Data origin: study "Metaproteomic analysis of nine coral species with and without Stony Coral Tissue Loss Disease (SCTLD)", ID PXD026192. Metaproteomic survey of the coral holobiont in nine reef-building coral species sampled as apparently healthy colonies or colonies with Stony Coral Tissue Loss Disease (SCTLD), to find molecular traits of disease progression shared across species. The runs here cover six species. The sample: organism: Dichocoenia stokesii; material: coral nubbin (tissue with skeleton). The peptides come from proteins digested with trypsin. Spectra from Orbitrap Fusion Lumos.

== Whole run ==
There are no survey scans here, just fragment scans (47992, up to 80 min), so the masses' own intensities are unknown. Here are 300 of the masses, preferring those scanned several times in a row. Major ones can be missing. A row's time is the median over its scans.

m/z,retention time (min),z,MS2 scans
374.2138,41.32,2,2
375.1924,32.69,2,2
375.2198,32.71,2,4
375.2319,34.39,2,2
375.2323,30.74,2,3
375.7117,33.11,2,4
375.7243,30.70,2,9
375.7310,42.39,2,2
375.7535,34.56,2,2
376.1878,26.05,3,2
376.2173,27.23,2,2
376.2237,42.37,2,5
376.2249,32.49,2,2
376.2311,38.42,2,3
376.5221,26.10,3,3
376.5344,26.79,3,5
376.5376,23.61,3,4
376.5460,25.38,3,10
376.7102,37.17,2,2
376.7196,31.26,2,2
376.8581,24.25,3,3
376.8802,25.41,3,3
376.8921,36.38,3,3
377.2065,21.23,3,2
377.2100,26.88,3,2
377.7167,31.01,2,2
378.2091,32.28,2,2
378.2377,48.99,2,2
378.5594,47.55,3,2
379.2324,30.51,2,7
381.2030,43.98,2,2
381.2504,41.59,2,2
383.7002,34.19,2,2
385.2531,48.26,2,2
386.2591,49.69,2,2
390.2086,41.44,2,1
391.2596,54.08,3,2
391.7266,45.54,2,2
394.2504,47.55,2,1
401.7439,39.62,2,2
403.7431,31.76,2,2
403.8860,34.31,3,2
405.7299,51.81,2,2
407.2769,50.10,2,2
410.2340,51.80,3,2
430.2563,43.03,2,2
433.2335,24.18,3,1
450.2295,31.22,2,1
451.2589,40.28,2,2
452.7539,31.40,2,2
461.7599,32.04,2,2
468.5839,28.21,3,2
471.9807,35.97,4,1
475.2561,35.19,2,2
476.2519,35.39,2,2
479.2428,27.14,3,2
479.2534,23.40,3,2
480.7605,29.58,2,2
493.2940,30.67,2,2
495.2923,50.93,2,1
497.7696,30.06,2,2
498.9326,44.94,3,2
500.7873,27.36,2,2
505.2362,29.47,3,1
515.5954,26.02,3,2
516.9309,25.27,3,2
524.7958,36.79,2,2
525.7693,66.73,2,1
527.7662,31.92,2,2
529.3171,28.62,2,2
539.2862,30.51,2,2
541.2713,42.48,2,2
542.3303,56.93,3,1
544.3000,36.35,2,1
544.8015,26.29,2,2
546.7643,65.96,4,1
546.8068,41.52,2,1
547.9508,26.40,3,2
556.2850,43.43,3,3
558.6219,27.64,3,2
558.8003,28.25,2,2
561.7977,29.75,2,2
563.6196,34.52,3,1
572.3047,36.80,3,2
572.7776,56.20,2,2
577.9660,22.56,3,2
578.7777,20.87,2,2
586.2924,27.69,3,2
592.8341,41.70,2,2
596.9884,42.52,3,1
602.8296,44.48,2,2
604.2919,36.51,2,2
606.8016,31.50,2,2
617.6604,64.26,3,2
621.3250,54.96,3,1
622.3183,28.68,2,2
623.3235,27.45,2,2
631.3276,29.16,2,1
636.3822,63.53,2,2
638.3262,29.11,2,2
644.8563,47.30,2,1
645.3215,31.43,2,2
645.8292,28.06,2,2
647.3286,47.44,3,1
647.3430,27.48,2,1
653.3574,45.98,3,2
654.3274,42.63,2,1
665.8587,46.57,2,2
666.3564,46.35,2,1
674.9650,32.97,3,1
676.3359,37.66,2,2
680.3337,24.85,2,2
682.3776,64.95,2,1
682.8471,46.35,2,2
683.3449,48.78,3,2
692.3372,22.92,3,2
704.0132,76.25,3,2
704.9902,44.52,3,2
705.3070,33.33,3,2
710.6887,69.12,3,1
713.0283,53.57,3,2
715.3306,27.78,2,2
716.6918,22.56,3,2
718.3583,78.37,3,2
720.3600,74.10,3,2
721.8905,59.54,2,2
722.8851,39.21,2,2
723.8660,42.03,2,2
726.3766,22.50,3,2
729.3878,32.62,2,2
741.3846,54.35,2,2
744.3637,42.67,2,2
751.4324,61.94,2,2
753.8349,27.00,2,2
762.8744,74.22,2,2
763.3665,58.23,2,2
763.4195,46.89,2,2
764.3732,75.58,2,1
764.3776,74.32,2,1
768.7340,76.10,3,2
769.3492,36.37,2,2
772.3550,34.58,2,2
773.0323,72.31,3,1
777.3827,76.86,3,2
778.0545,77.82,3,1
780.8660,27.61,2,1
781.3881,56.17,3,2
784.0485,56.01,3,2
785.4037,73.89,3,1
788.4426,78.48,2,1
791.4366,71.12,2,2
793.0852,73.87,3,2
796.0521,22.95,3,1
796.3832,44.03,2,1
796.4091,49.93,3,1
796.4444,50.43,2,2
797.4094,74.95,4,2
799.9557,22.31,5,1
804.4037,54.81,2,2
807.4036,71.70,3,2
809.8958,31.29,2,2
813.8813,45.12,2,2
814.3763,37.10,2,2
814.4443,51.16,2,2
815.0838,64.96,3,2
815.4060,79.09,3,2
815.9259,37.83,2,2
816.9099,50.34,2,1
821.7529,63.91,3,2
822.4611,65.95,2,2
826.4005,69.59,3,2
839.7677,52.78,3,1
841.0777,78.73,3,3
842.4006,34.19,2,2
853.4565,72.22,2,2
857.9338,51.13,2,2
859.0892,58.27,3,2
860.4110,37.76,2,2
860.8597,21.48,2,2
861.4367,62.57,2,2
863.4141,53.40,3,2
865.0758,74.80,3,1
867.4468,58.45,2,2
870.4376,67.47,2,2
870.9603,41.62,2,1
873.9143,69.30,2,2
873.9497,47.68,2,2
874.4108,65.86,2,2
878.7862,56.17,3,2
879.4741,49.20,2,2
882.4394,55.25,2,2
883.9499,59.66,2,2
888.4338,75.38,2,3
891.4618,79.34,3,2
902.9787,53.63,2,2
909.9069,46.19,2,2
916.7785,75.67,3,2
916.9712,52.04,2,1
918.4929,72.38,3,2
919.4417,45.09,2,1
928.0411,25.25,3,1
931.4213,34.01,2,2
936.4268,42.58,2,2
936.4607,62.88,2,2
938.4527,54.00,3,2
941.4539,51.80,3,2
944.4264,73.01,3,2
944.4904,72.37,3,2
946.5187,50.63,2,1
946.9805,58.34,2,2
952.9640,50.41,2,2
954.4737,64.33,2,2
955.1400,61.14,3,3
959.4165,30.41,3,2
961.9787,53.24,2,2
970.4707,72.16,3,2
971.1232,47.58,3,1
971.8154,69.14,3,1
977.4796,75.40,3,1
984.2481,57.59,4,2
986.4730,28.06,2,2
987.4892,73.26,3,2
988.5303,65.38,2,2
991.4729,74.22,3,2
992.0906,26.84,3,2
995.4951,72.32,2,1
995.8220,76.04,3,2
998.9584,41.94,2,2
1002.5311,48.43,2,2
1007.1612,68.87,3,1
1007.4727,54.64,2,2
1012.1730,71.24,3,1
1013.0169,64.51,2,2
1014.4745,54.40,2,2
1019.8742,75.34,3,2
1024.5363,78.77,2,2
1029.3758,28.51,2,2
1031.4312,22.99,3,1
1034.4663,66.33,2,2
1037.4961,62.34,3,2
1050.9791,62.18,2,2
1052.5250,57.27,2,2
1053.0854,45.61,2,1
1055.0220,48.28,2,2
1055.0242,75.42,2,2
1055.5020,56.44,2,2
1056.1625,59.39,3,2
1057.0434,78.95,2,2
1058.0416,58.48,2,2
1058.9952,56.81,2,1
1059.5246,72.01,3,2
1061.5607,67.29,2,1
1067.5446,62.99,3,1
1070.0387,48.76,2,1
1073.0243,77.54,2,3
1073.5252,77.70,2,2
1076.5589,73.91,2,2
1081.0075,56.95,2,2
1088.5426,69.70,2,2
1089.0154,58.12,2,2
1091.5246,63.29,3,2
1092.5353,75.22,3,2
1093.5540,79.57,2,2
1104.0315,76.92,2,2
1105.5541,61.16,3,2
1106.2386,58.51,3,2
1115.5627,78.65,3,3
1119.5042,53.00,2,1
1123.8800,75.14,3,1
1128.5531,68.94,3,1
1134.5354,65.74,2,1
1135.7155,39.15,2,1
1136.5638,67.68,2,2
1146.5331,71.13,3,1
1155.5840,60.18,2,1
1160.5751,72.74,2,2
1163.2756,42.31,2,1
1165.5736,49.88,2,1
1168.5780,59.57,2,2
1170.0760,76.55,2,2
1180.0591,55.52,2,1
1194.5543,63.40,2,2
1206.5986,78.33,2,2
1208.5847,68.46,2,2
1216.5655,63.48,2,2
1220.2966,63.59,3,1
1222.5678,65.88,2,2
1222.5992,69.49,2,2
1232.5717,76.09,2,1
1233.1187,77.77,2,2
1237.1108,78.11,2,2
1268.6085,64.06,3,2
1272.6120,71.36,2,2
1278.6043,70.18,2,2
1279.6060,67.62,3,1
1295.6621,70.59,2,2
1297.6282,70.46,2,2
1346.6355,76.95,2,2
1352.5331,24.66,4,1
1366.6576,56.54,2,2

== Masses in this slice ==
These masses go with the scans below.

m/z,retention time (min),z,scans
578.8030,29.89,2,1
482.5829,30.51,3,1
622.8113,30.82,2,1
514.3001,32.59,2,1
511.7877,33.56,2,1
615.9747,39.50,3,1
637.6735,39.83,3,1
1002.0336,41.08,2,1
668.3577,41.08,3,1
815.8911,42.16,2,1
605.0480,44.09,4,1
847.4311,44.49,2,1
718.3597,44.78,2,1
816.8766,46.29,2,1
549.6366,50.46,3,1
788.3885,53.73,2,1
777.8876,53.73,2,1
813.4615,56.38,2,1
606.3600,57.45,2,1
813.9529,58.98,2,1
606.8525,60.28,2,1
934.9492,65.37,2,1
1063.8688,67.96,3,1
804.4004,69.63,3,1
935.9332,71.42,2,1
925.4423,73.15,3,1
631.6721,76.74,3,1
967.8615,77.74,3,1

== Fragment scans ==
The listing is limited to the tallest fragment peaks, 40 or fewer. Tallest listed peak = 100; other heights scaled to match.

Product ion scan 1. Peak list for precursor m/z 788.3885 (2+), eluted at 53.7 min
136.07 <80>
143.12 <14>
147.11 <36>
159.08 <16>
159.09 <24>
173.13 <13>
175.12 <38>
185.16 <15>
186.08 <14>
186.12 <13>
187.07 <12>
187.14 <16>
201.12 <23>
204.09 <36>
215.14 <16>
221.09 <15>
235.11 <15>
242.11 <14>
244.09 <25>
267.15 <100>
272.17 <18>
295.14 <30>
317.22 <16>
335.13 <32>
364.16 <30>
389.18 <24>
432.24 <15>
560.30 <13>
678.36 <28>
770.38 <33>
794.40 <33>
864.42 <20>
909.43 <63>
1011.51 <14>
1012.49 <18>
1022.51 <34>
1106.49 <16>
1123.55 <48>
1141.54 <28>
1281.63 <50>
Match: HFPATIDSFQDAVK (0.90)
Peak assignments: y1 147.11; y3 317.22; y4 432.24; y5 560.30; y7 794.40; y8 909.43; y9 1022.51; y10 1123.55

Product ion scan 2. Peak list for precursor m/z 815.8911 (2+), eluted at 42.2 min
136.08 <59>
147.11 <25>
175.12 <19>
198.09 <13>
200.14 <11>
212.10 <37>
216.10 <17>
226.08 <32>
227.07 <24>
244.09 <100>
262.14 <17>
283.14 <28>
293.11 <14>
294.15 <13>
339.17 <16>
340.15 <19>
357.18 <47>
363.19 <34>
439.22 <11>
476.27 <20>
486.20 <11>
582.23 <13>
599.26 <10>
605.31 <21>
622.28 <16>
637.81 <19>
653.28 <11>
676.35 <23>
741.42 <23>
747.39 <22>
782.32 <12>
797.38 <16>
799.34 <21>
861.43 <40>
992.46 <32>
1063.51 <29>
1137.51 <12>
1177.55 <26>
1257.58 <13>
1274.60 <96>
Match: QDLPNAMNAAEITDK (0.99)
Peak assignments: y1 147.11; internal PN 212.10; a2 216.10; b2-18 226.08; b2-17 227.07; b2 244.09; y2 262.14; internal PNA 283.14; b3-18 339.17; b3-17 340.15; b3 357.18; y3 363.19; y4 476.27; internal PNAMNA 599.26; y5 605.31; b6-17 622.28; y12^2 637.81; y6 676.35; y7 747.39; y8 861.43; y9 992.46; y10 1063.51; y11 1177.55; y12-17 1257.58; y12 1274.60

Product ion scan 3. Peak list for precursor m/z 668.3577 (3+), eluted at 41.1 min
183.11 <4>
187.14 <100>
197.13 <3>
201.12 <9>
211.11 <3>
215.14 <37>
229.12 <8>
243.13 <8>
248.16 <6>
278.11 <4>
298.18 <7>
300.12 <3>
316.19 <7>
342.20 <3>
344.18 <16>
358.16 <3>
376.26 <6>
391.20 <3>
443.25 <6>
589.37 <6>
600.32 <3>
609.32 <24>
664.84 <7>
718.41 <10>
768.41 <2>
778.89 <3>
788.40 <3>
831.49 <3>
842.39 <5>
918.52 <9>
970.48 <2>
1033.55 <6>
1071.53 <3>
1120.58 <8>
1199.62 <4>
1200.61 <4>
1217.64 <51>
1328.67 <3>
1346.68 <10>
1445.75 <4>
Match: TITLEVEPSDTIENVKSK (0.90)
Peak assignments: a2 187.14; b2-18 197.13; internal EV-28 201.12; internal EV-18 211.11; b2 215.14; internal EV 229.12; internal LE 243.13; b3-18 298.18; internal PSD 300.12; b3 316.19; internal LEV 342.20; internal TLE 344.18; internal EVE 358.16; internal TLEV 443.25; y11-18^2 600.32; y11^2 609.32; y12-18^2 664.84; b7-18 768.41; y14-18^2 778.89; y8 918.52; y9 1033.55; y10 1120.58; y11-18 1199.62; y11-17 1200.61; y11 1217.64; y12-18 1328.67; y12 1346.68; y13 1445.75

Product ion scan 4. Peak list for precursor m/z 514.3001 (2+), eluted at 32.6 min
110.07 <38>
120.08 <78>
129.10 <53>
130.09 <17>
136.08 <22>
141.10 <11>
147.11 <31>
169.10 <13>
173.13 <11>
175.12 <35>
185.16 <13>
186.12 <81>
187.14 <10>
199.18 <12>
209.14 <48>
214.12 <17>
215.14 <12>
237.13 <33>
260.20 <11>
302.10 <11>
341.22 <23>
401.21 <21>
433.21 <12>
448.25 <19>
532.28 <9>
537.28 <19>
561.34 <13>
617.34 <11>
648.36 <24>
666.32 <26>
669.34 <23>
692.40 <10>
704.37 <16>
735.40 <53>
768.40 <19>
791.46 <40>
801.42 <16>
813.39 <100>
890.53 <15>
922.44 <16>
Match: HVVFGQ(+0.98)VIK (0.50) / HVVFGQ(+0.98)VLK (0.50)
Peak assignments (best match): imm H 110.07; imm F 120.08; y1-18 129.10; y1-17 130.09; y1 147.11; a2 209.14; b2 237.13; y2 260.20; internal VFGQ(+0.98) 433.21; b6 669.34; y6 692.40; b7 768.40; y7 791.46; y8 890.53

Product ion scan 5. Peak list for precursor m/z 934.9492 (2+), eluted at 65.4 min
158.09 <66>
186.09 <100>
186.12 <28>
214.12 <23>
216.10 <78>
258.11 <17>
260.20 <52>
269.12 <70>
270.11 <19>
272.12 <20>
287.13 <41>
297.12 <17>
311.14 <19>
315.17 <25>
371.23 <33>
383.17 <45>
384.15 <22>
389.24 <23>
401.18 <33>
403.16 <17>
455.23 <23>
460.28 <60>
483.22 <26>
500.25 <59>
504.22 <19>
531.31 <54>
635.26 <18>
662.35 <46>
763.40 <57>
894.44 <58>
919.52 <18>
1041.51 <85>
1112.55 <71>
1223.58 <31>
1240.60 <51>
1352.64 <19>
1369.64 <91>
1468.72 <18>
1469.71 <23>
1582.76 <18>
Match: NATNVEQAFMTMAAEIK (0.99)
Peak assignments: a2 158.09; b2 186.09; internal NV-28 186.12; internal NV 214.12; internal TN 216.10; internal EQ 258.11; y2 260.20; b3-18 269.12; b3-17 270.11; internal AAE 272.12; b3 287.13; internal TNV 315.17; y3-18 371.23; b4-18 383.17; b4-17 384.15; y3 389.24; b4 401.18; internal MAAE 403.16; y4 460.28; b5-17 483.22; b5 500.25; y5 531.31; y6 662.35; y7 763.40; y8 894.44; y9 1041.51; y10 1112.55; y11-17 1223.58; y11 1240.60; y12 1369.64; y13 1468.72; y13 13C 1469.71; y14 1582.76

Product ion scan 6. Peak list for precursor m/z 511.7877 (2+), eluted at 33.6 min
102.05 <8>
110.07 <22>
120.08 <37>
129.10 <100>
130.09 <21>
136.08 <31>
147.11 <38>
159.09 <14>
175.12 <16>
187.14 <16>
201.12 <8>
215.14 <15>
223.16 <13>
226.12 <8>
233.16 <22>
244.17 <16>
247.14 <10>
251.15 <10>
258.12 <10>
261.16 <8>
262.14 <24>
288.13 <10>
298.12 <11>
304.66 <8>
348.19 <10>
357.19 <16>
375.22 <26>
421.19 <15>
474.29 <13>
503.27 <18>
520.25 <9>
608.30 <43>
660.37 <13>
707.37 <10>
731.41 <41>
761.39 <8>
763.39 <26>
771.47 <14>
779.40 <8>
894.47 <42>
Match: KYAWVLDK (0.99)
Peak assignments: y1-18 129.10; y1-17 130.09; imm Y 136.08; y1 147.11; imm W 159.09; y2 262.14; internal AWV 357.19; y3 375.22; internal YAW 421.19; y4 474.29; precursor-17^2 503.27; internal YAWV 520.25; y5 660.37; y6 731.41; y7 894.47

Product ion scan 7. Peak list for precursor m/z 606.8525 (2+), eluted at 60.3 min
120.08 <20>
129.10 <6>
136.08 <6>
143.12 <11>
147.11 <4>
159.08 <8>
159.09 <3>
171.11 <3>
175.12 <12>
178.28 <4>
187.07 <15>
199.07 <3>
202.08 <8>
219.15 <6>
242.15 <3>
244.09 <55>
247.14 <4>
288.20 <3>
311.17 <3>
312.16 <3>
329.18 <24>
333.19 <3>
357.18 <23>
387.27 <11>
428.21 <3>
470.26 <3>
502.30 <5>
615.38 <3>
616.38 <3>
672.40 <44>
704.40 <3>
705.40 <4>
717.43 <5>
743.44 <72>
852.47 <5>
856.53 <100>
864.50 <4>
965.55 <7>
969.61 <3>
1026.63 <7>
Match: DAGIIAGIN(+0.98)VLR (0.99)
Peak assignments: internal GI-28 143.12; a2 159.08; internal GI 171.11; y1 175.12; b2 187.07; internal AGI 242.15; b3 244.09; y2 288.20; a4 329.18; b4 357.18; y3 387.27; b5 470.26; y4 502.30; y5 615.38; y6 672.40; y7 743.44; y8 856.53; y9 969.61; y10 1026.63

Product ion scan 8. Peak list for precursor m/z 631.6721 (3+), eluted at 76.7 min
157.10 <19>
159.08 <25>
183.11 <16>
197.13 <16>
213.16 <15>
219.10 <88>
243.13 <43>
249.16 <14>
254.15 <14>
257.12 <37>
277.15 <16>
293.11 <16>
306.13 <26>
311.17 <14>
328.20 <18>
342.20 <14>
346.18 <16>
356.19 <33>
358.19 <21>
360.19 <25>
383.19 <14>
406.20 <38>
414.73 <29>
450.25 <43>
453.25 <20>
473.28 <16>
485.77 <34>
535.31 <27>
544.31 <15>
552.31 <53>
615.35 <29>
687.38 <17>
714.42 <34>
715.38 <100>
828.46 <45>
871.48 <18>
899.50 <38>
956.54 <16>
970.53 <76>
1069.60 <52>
Match: VGAGAPVYVAAVLEYLTAE (0.90)
Peak assignments: b2 157.10; y2 219.10; internal GAGA 257.12; a5 328.20; internal VLE 342.20; b5 356.19; internal PVY 360.19; internal LEY 406.20; b6 453.25; b7 552.31; a8 687.38; b8 715.38

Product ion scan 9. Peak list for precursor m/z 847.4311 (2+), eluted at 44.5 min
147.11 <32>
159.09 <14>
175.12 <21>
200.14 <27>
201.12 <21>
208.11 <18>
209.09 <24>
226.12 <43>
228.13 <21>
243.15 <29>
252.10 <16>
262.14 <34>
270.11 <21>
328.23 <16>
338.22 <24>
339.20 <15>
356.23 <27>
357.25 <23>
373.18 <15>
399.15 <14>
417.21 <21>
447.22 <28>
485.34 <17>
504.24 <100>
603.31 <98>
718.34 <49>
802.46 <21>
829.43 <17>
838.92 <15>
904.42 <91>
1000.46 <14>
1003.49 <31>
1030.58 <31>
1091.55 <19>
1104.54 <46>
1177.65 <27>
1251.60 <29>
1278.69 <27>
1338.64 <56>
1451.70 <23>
Match: KNISFTVWDVGGQDK (0.98)
Peak assignments: y1 147.11; imm W 159.09; internal NI-28 200.14; internal IS 201.12; b2-17 226.12; internal NI 228.13; b2 243.15; y2 262.14; a3 328.23; b3-18 338.22; b3-17 339.20; b3 356.23; y3-17 373.18; y4 447.22; y5 504.24; y6 603.31; y7 718.34; precursor-17^2 838.92; y8 904.42; y9 1003.49; b9 1091.55; y10 1104.54; y11 1251.60; y12 1338.64

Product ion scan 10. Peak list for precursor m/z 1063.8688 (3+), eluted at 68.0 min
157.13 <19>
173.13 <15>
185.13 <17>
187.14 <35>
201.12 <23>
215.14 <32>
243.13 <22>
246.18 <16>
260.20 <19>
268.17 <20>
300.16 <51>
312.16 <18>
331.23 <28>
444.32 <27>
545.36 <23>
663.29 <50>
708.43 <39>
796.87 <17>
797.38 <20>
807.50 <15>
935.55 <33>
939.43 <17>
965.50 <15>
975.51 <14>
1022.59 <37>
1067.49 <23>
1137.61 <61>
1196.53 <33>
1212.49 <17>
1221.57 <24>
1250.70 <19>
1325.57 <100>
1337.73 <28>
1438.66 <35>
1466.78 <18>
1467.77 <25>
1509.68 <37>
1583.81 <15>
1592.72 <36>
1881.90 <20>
Match: LADLMEEHQEELATIESIDSGAVYTLALK (0.99)
Peak assignments: a2 157.13; internal SI-28 173.13; b2 185.13; internal TI-28 187.14; internal SI 201.12; internal TI 215.14; internal EL 243.13; y2 260.20; b3 300.16; y3 331.23; y4 444.32; y5 545.36; b11^2 663.29; y6 708.43; b14-18^2 796.87; y7 807.50; y9 935.55; b8 939.43; y10 1022.59; b9 1067.49; y11 1137.61; b10 1196.53; y12 1250.70; b11 1325.57; y13 1337.73; b12 1438.66; y14 1466.78; b13 1509.68; b14-18 1592.72

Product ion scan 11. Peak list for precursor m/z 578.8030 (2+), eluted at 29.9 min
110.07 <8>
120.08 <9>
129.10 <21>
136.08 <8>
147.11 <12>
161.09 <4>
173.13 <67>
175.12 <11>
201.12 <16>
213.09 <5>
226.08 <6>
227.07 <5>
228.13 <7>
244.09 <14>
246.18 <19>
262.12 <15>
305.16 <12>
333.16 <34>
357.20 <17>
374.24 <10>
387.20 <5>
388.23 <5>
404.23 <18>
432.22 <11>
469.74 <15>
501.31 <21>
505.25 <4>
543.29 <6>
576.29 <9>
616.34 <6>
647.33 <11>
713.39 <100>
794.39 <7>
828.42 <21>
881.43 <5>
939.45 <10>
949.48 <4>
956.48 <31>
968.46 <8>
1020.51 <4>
Match: SLQDPDLNVR (0.99)
Peak assignments: a2 173.13; y1 175.12; b2 201.12; internal DP 213.09; internal LN 228.13; internal QD 244.09; y6^2 357.20; y3 388.23; y8-18^2 469.74; y4 501.31; y5 616.34; y6 713.39; y7 828.42; y8-17 939.45; y8 956.48

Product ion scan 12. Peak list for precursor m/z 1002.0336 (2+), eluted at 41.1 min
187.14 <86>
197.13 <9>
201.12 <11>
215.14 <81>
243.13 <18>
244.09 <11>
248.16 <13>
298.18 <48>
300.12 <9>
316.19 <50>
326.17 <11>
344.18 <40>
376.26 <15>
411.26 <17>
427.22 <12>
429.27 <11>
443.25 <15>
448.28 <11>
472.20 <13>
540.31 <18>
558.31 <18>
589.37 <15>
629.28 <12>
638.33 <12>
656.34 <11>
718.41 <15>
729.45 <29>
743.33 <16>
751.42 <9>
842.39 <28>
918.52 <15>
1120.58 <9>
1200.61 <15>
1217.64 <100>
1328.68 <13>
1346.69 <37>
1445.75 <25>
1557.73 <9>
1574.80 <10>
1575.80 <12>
The same neutral mass as scan 3, in a different charge state and at about the same time. The peaks in common include scan 3's b2, b3, y8, y10, y11, y12 and y13.
Match: TITLEVEPSDTIENVKSK (0.90)
Peak assignments: a2 187.14; b2-18 197.13; b2 215.14; internal LE 243.13; internal EN 244.09; b3-18 298.18; internal PSD 300.12; b3 316.19; internal VEP 326.17; internal TLE 344.18; b4-18 411.26; b4 429.27; internal TLEV 443.25; b5-18 540.31; b5 558.31; y8 918.52; y10 1120.58; y11-17 1200.61; y11 1217.64; y12-18 1328.68; y12 1346.69; y13 1445.75; y14 1574.80; y14 13C 1575.80

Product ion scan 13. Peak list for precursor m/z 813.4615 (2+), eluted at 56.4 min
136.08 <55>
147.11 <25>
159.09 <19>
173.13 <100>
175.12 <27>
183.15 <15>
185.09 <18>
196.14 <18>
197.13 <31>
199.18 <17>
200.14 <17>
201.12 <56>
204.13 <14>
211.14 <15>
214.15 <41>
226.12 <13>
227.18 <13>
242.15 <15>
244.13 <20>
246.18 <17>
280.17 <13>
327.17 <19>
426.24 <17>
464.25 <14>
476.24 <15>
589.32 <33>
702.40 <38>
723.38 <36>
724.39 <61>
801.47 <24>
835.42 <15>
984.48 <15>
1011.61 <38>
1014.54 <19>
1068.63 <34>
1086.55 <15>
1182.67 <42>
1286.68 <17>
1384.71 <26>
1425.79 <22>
Match: TVSGVNGPLVILDN(+0.98)VK (0.98)
Peak assignments: y1 147.11; a2 173.13; internal PL-28 183.15; internal IL-28 199.18; b2 201.12; internal PL 211.14; internal VSG-18 226.12; internal IL 227.18; internal VSG 244.13; y2 246.18; b4-18 327.17; b5-18 426.24; y4 476.24; y5 589.32; y6 702.40; y7 801.47; y9 1011.61; y10 1068.63; y11 1182.67; y14 1425.79

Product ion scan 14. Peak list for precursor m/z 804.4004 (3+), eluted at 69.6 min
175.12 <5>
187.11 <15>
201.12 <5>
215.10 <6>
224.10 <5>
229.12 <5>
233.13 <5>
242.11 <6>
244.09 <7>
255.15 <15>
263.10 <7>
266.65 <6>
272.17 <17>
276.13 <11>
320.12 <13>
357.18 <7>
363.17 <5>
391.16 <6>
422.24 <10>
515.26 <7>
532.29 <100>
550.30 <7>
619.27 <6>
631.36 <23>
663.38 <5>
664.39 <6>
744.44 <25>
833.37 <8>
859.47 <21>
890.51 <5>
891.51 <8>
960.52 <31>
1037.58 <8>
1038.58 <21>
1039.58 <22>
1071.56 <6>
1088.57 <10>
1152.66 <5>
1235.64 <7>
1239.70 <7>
Match: FDGALN(+0.98)VDLTEFQTN(+0.98)LVPYPR (0.95)
Peak assignments: y1 175.12; internal N(+0.98)V-28 187.11; internal LN(+0.98)-28 201.12; internal N(+0.98)V 215.10; internal LN(+0.98) 229.12; internal DGA 244.09; y2-17 255.15; b2 263.10; y4^2 266.65; y2 272.17; internal FQ 276.13; b3 320.12; internal DGAL 357.18; a4 363.17; b4 391.16; y4-17 515.26; y4 532.29; b6 619.27; y5 631.36; y6 744.44; b8 833.37; y7 859.47; y8 960.52; y9-17 1071.56; y9 1088.57; y10 1235.64

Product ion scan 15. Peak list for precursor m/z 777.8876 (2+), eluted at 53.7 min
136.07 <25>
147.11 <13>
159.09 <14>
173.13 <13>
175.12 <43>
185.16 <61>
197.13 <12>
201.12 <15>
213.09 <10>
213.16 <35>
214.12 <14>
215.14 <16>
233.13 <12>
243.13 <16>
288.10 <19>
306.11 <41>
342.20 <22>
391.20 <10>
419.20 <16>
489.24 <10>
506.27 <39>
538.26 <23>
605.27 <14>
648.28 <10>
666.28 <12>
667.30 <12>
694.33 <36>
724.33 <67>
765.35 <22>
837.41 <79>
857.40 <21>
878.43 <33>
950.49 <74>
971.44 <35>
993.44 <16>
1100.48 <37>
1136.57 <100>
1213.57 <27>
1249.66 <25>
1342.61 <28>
Match: VIELENYGMPFSR (0.99)
Peak assignments: imm Y 136.07; y1 175.12; a2 185.16; b2 213.16; b3 342.20; y4-17 489.24; y4 506.27; y6 694.33; y7 857.40; y8 971.44; y9 1100.48; y10 1213.57; y11 1342.61

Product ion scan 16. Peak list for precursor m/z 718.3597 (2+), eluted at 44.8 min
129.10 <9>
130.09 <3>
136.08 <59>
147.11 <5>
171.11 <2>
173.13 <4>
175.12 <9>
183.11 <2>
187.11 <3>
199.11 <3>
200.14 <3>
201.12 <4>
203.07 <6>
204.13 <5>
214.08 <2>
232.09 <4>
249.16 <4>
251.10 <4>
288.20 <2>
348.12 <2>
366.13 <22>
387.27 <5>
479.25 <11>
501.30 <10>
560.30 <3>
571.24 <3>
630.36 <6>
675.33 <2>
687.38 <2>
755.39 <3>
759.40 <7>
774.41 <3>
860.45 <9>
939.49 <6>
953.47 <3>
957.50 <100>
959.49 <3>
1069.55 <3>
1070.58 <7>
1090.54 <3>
Match: SDYLPTQ(+0.98)QDVLR (0.50) / SDYIPTQ(+0.98)QDVLR (0.50)
Peak assignments (best match): imm Y 136.08; internal PT-28 171.11; y1 175.12; internal PT 199.11; b2 203.07; y2 288.20; b3-18 348.12; b3 366.13; y3 387.27; y8^2 479.25; internal PTQ(+0.98)QD 571.24; y5 630.36; y6 759.40; y7 860.45; y8-18 939.49; y8 957.50; y9 1070.58

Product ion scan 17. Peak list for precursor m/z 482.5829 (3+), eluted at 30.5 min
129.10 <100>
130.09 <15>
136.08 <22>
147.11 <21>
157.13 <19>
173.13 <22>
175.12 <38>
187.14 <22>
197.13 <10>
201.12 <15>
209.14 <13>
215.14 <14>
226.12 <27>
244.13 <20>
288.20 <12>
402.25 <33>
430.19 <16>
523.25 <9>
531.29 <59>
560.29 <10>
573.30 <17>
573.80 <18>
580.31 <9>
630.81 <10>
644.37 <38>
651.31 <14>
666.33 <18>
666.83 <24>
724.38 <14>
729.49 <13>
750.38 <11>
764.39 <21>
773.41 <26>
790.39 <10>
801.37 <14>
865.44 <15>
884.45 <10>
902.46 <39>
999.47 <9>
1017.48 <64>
Match: VAEKDEEIENLR at M+1 (0.99)
Peak assignments: y1 175.12; internal KD 244.13; y2 288.20; y3 402.25; y4 531.29; y9^2 573.30; y9^2 13C 573.80; y5 644.37; y6 773.41; b7 801.37; y7-18 884.45; y7 902.46; y8-18 999.47; y8 1017.48

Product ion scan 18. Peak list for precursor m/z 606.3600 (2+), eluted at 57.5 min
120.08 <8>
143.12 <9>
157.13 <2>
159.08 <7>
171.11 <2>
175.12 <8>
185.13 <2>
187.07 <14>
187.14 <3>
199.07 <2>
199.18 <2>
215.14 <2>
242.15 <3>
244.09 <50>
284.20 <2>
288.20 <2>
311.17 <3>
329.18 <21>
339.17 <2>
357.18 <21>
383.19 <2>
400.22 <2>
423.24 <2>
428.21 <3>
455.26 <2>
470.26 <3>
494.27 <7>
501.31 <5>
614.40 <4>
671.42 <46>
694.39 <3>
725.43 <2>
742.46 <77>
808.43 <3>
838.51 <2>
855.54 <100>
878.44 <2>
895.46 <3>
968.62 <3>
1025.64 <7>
Relative to scan 7, this peptide measures about 0.98 Da lighter. Recurring here: scan 7's b2, b3, b4, b5, y1 and y2. Moved by the same mass: that scan's y4 to 501.31, y5 to 614.40, y6 to 671.42, y7 to 742.46, y8 to 855.54.
Match: DAGIIAGINVLR (0.99)
Peak assignments: internal GI-28 143.12; internal IA-28 157.13; a2 159.08; internal GI 171.11; y1 175.12; internal IA 185.13; b2 187.07; internal AGI 242.15; b3 244.09; internal GII 284.20; y2 288.20; a4 329.18; b4-18 339.17; b4 357.18; b5 470.26; y4 501.31; y5 614.40; y6 671.42; y7-17 725.43; y7 742.46; y8-17 838.51; y8 855.54; y9 968.62; y10 1025.64

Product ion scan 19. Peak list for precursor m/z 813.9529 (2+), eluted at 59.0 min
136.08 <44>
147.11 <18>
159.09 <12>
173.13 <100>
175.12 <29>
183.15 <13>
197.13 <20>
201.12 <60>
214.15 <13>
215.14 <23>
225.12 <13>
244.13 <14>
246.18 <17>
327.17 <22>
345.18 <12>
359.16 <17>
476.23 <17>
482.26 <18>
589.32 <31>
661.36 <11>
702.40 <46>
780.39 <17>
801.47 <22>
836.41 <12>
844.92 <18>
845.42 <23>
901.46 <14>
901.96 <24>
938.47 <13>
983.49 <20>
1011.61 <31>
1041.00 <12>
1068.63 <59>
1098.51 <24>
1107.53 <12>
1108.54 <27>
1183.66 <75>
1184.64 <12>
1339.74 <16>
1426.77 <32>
Against scan 13, this peptide measures about 0.98 Da heavier. The peaks in common include scan 13's y1, y2, y4, y5, y6, y7, y9 and y10. Shifted by that mass: that scan's y11 to 1183.66, y14 to 1426.77.
Match: TVSGVN(+0.98)GPLVILDN(+0.98)VK (0.99)
Peak assignments: y1 147.11; a2 173.13; b2 201.12; internal VSG 244.13; y2 246.18; b4-18 327.17; b4 345.18; internal SGVN(+0.98) 359.16; y4 476.23; y5 589.32; y6 702.40; y7 801.47; y9 1011.61; y10 1068.63; y11 1183.66; y13 1339.74; y14 1426.77

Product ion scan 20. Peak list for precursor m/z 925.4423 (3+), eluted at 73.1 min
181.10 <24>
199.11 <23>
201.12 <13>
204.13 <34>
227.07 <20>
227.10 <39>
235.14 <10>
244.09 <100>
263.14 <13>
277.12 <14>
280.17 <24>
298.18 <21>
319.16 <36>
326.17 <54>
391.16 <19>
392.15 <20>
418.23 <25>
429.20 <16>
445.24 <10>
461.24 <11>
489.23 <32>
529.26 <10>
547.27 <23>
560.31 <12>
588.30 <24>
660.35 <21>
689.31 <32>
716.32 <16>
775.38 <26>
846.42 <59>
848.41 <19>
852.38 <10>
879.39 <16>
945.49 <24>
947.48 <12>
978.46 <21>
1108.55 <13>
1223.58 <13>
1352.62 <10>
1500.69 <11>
Match: DQFPEVYVPTVFEN(+0.98)YVADIEVDGK (0.98)
Peak assignments: internal PT-18 181.10; internal PT 199.11; internal TV 201.12; y2 204.13; b2-17 227.07; internal PE 227.10; internal VY-28 235.14; b2 244.09; internal VY 263.14; internal FE 277.12; internal VPT-18 280.17; internal VPT 298.18; y3 319.16; internal PEV 326.17; b3 391.16; internal FEN(+0.98) 392.15; y4 418.23; internal ADIE 429.20; internal PTVF 445.24; internal YVPT 461.24; internal PEVY 489.23; y5-18 529.26; y5 547.27; internal PEVYV 588.30; y6 660.35; internal PTVFEN(+0.98) 689.31; b6 716.32; y7 775.38; y8 846.42; b7 879.39; y9 945.49; b8 978.46; y10 1108.55; y11 1223.58; y12 1352.62

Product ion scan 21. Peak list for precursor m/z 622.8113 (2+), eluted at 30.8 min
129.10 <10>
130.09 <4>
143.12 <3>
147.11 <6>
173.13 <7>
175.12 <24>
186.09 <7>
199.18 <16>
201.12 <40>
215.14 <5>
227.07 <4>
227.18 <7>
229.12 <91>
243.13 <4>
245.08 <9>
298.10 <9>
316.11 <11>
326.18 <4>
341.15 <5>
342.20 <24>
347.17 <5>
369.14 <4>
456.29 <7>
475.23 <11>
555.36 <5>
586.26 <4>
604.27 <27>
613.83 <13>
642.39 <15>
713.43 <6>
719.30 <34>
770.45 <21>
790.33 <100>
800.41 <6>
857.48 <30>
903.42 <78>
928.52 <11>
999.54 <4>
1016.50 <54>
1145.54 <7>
Match: VEIIAN(+0.98)EQGN(+0.98)R (0.99)
Peak assignments: y1 175.12; internal QG 186.09; internal II-28 199.18; a2 201.12; internal EI-28 215.14; internal N(+0.98)E-18 227.07; internal II 227.18; b2 229.12; internal EI 243.13; internal N(+0.98)E 245.08; internal AN(+0.98)E-18 298.10; internal AN(+0.98)E 316.11; b3 342.20; y3 347.17; y4 475.23; y5-18 586.26; y5 604.27; y6 719.30; y7 790.33; y8 903.42; y9 1016.50; y10 1145.54

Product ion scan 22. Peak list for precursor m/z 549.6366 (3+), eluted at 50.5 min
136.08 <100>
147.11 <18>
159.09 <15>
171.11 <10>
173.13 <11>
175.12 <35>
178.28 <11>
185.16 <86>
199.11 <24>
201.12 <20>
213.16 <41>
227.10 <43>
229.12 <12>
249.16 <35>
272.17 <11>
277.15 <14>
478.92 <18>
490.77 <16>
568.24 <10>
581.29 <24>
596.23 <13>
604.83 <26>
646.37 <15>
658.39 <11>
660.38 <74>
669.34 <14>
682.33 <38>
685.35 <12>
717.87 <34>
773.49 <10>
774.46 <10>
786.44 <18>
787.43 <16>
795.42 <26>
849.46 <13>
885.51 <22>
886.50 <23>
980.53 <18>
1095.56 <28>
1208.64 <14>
Match: VIPELN(+0.98)GKITGMAFR (0.50) / VIPELN(+0.98)GKLTGMAFR (0.50)
Peak assignments (best match): y1 175.12; a2 185.16; internal PE-28 199.11; internal LN(+0.98)-28 201.12; b2 213.16; internal PE 227.10; internal LN(+0.98) 229.12; y13^3 478.92; y9^2 490.77; y5 581.29; y11^2 604.83; y12^2 669.34; y6 682.33; y13^2 717.87; y7 795.42; y9 980.53; y10 1095.56; y11 1208.64

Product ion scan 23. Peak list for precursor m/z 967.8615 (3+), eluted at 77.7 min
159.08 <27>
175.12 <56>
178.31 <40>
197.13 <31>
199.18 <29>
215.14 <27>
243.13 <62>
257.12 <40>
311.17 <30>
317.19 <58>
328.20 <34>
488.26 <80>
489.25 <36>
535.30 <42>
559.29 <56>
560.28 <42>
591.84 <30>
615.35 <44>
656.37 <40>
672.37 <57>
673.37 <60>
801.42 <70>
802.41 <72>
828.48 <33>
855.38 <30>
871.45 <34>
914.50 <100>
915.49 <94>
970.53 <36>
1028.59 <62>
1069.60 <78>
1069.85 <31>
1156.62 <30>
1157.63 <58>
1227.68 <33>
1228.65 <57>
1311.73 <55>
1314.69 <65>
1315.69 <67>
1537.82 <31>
Match: unassigned

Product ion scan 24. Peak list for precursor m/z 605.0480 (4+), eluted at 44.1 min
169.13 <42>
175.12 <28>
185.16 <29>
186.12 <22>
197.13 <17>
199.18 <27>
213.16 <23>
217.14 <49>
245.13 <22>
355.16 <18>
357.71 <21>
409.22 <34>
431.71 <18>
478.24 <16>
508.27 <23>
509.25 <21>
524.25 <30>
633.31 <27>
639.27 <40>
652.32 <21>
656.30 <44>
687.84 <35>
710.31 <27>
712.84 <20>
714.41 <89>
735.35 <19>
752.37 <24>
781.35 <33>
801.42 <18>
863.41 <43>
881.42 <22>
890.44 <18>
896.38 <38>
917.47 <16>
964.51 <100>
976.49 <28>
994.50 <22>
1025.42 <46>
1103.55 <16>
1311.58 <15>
Match: QLFHPEQLITGKEDAAN(+0.98)N(+0.98)YAR (0.99)
Peak assignments: y1 175.12; internal GK 186.12; internal PEQ 355.16; y3 409.22; b7-18^2 431.71; b4-18 508.27; b4-17 509.25; y4 524.25; y5 639.27; y12^2 656.30; y6 710.31; y13^2 712.84; b6-17 735.35; b6 752.37; y7 781.35; b7-17 863.41; y8 896.38; b8-17 976.49; y9 1025.42; y12 1311.58

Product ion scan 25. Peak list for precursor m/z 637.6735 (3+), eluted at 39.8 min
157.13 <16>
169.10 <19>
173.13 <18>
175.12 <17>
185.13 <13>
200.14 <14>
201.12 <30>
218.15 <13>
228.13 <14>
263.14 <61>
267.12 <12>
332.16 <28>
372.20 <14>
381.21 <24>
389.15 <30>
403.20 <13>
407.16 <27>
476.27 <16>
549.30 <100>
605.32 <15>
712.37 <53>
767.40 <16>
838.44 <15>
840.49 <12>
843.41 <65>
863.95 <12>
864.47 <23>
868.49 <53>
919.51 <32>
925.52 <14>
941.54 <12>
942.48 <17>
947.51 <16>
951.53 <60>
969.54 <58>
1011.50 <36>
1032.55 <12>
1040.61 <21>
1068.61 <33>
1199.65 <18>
Match: IAIRPTSETVMYPAYAK (0.99)
Peak assignments: a2 157.13; internal PA 169.10; b2 185.13; y2-18 200.14; y2-17 201.12; y2 218.15; internal TVM 332.16; y3 381.21; internal PAYA 403.20; b9-18^2 476.27; y5 549.30; y6 712.37; a8 840.49; y7 843.41; y15^2 863.95; b8 868.49; a9 941.54; y8 942.48; b9-18 951.53; b9 969.54; a10 1040.61; b10 1068.61; b11 1199.65

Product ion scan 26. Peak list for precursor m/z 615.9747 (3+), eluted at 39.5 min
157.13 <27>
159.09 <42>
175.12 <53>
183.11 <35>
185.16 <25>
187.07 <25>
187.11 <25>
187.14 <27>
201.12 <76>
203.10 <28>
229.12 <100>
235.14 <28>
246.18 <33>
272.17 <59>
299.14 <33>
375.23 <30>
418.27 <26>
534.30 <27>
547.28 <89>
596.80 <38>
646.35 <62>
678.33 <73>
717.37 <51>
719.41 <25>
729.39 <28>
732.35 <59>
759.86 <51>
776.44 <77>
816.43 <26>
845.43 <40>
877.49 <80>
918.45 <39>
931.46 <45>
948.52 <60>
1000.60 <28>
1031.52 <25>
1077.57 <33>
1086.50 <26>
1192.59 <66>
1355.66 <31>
Match: IN(+0.98)VYYN(+0.98)EATGGKYVPR (0.98)
Peak assignments: y1 175.12; a2 201.12; b2 229.12; y2 272.17; y4 534.30; y11^2 596.80; y12^2 678.33; y6 719.41; y13^2 759.86; y7 776.44; y8 877.49; y9 948.52; y10 1077.57; y11 1192.59; y12 1355.66

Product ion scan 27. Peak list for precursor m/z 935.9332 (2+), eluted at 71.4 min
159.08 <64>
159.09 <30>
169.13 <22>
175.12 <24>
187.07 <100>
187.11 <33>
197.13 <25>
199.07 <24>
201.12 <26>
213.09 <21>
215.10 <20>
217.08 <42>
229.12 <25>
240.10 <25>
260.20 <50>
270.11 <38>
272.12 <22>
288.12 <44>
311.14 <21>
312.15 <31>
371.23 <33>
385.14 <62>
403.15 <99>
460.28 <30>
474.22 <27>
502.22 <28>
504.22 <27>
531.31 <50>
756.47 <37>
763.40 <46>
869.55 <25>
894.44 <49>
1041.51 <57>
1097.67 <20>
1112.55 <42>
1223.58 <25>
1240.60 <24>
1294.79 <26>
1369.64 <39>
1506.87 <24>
Compared with scan 5, this peptide measures about 1.97 Da heavier. The peaks in common include scan 5's y4, y5, y7, y8, y9, y10, y11 and y12. Shifted by that mass: scan 5's b4 to 403.15, b5 to 502.22.
Match: N(+0.98)ATN(+0.98)VEQAFMTMAAEIK (0.98)
Peak assignments: a2 159.08; b2 187.07; internal N(+0.98)V-28 187.11; internal TN(+0.98)-18 199.07; internal VE-28 201.12; internal N(+0.98)V 215.10; internal TN(+0.98) 217.08; internal VE 229.12; y2 260.20; b3-18 270.11; internal AAE 272.12; b3 288.12; y3-18 371.23; b4-18 385.14; b4 403.15; y4 460.28; a5 474.22; b5 502.22; y5 531.31; y7 763.40; y8 894.44; y9 1041.51; y10 1112.55; y11-17 1223.58; y11 1240.60; y12 1369.64

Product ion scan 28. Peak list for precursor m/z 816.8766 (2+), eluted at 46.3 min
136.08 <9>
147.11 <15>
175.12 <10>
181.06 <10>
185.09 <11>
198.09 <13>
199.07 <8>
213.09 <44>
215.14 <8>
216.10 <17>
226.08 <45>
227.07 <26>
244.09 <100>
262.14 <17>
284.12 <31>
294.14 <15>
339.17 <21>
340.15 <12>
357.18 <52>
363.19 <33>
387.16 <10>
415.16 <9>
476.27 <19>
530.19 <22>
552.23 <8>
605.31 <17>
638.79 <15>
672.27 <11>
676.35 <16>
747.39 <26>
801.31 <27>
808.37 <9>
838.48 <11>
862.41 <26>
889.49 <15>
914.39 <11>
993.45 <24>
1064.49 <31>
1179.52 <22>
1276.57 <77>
Relative to scan 2, the neutral mass is about 1.97 Da heavier. Recurring here: that scan's b3, y1, y2, y3, y4, y5, y6 and y7. Moved by the same mass, divided by the ion's charge: scan 2's y11 to 1179.52, y12 to 1276.57, y12^2 to 638.79.
Match: QDLPN(+0.98)AMN(+0.98)AAEITDK (0.99)
Peak assignments: y1 147.11; internal PN(+0.98)-28 185.09; internal PN(+0.98) 213.09; internal IT 215.14; a2 216.10; b2-18 226.08; b2-17 227.07; b2 244.09; y2 262.14; internal PN(+0.98)A 284.12; b3-18 339.17; b3-17 340.15; b3 357.18; y3 363.19; internal PN(+0.98)AM 415.16; y4 476.27; internal PN(+0.98)AMN(+0.98) 530.19; b5-17 552.23; y5 605.31; y12^2 638.79; y6 676.35; y7 747.39; y8 862.41; y9 993.45; y10 1064.49; y11 1179.52; y12 1276.57

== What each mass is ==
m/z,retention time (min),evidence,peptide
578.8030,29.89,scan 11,SLQDPDLNVR
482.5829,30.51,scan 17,VAEKDEEIENLR at M+1
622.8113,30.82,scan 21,VEIIAN(+0.98)EQGN(+0.98)R
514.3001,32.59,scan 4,HVVFGQ(+0.98)VIK (I or L uncertain)
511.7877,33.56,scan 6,KYAWVLDK
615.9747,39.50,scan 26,IN(+0.98)VYYN(+0.98)EATGGKYVPR
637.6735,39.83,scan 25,IAIRPTSETVMYPAYAK
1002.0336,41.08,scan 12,TITLEVEPSDTIENVKSK
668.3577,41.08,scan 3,TITLEVEPSDTIENVKSK
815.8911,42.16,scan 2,QDLPNAMNAAEITDK
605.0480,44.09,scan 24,QLFHPEQLITGKEDAAN(+0.98)N(+0.98)YAR
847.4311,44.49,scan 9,KNISFTVWDVGGQDK
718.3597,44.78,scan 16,SDYLPTQ(+0.98)QDVLR (I or L uncertain)
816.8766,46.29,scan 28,QDLPN(+0.98)AMN(+0.98)AAEITDK
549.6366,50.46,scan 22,VIPELN(+0.98)GKITGMAFR (I or L uncertain)
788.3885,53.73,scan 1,HFPATIDSFQDAVK
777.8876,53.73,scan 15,VIELENYGMPFSR
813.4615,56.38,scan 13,TVSGVNGPLVILDN(+0.98)VK
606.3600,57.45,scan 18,DAGIIAGINVLR
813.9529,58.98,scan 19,TVSGVN(+0.98)GPLVILDN(+0.98)VK
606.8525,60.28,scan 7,DAGIIAGIN(+0.98)VLR
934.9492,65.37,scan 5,NATNVEQAFMTMAAEIK
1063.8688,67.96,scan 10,LADLMEEHQEELATIESIDSGAVYTLALK
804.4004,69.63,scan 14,FDGALN(+0.98)VDLTEFQTN(+0.98)LVPYPR
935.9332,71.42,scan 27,N(+0.98)ATN(+0.98)VEQAFMTMAAEIK
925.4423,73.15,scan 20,DQFPEVYVPTVFEN(+0.98)YVADIEVDGK
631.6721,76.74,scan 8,VGAGAPVYVAAVLEYLTAE
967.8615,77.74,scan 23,unknown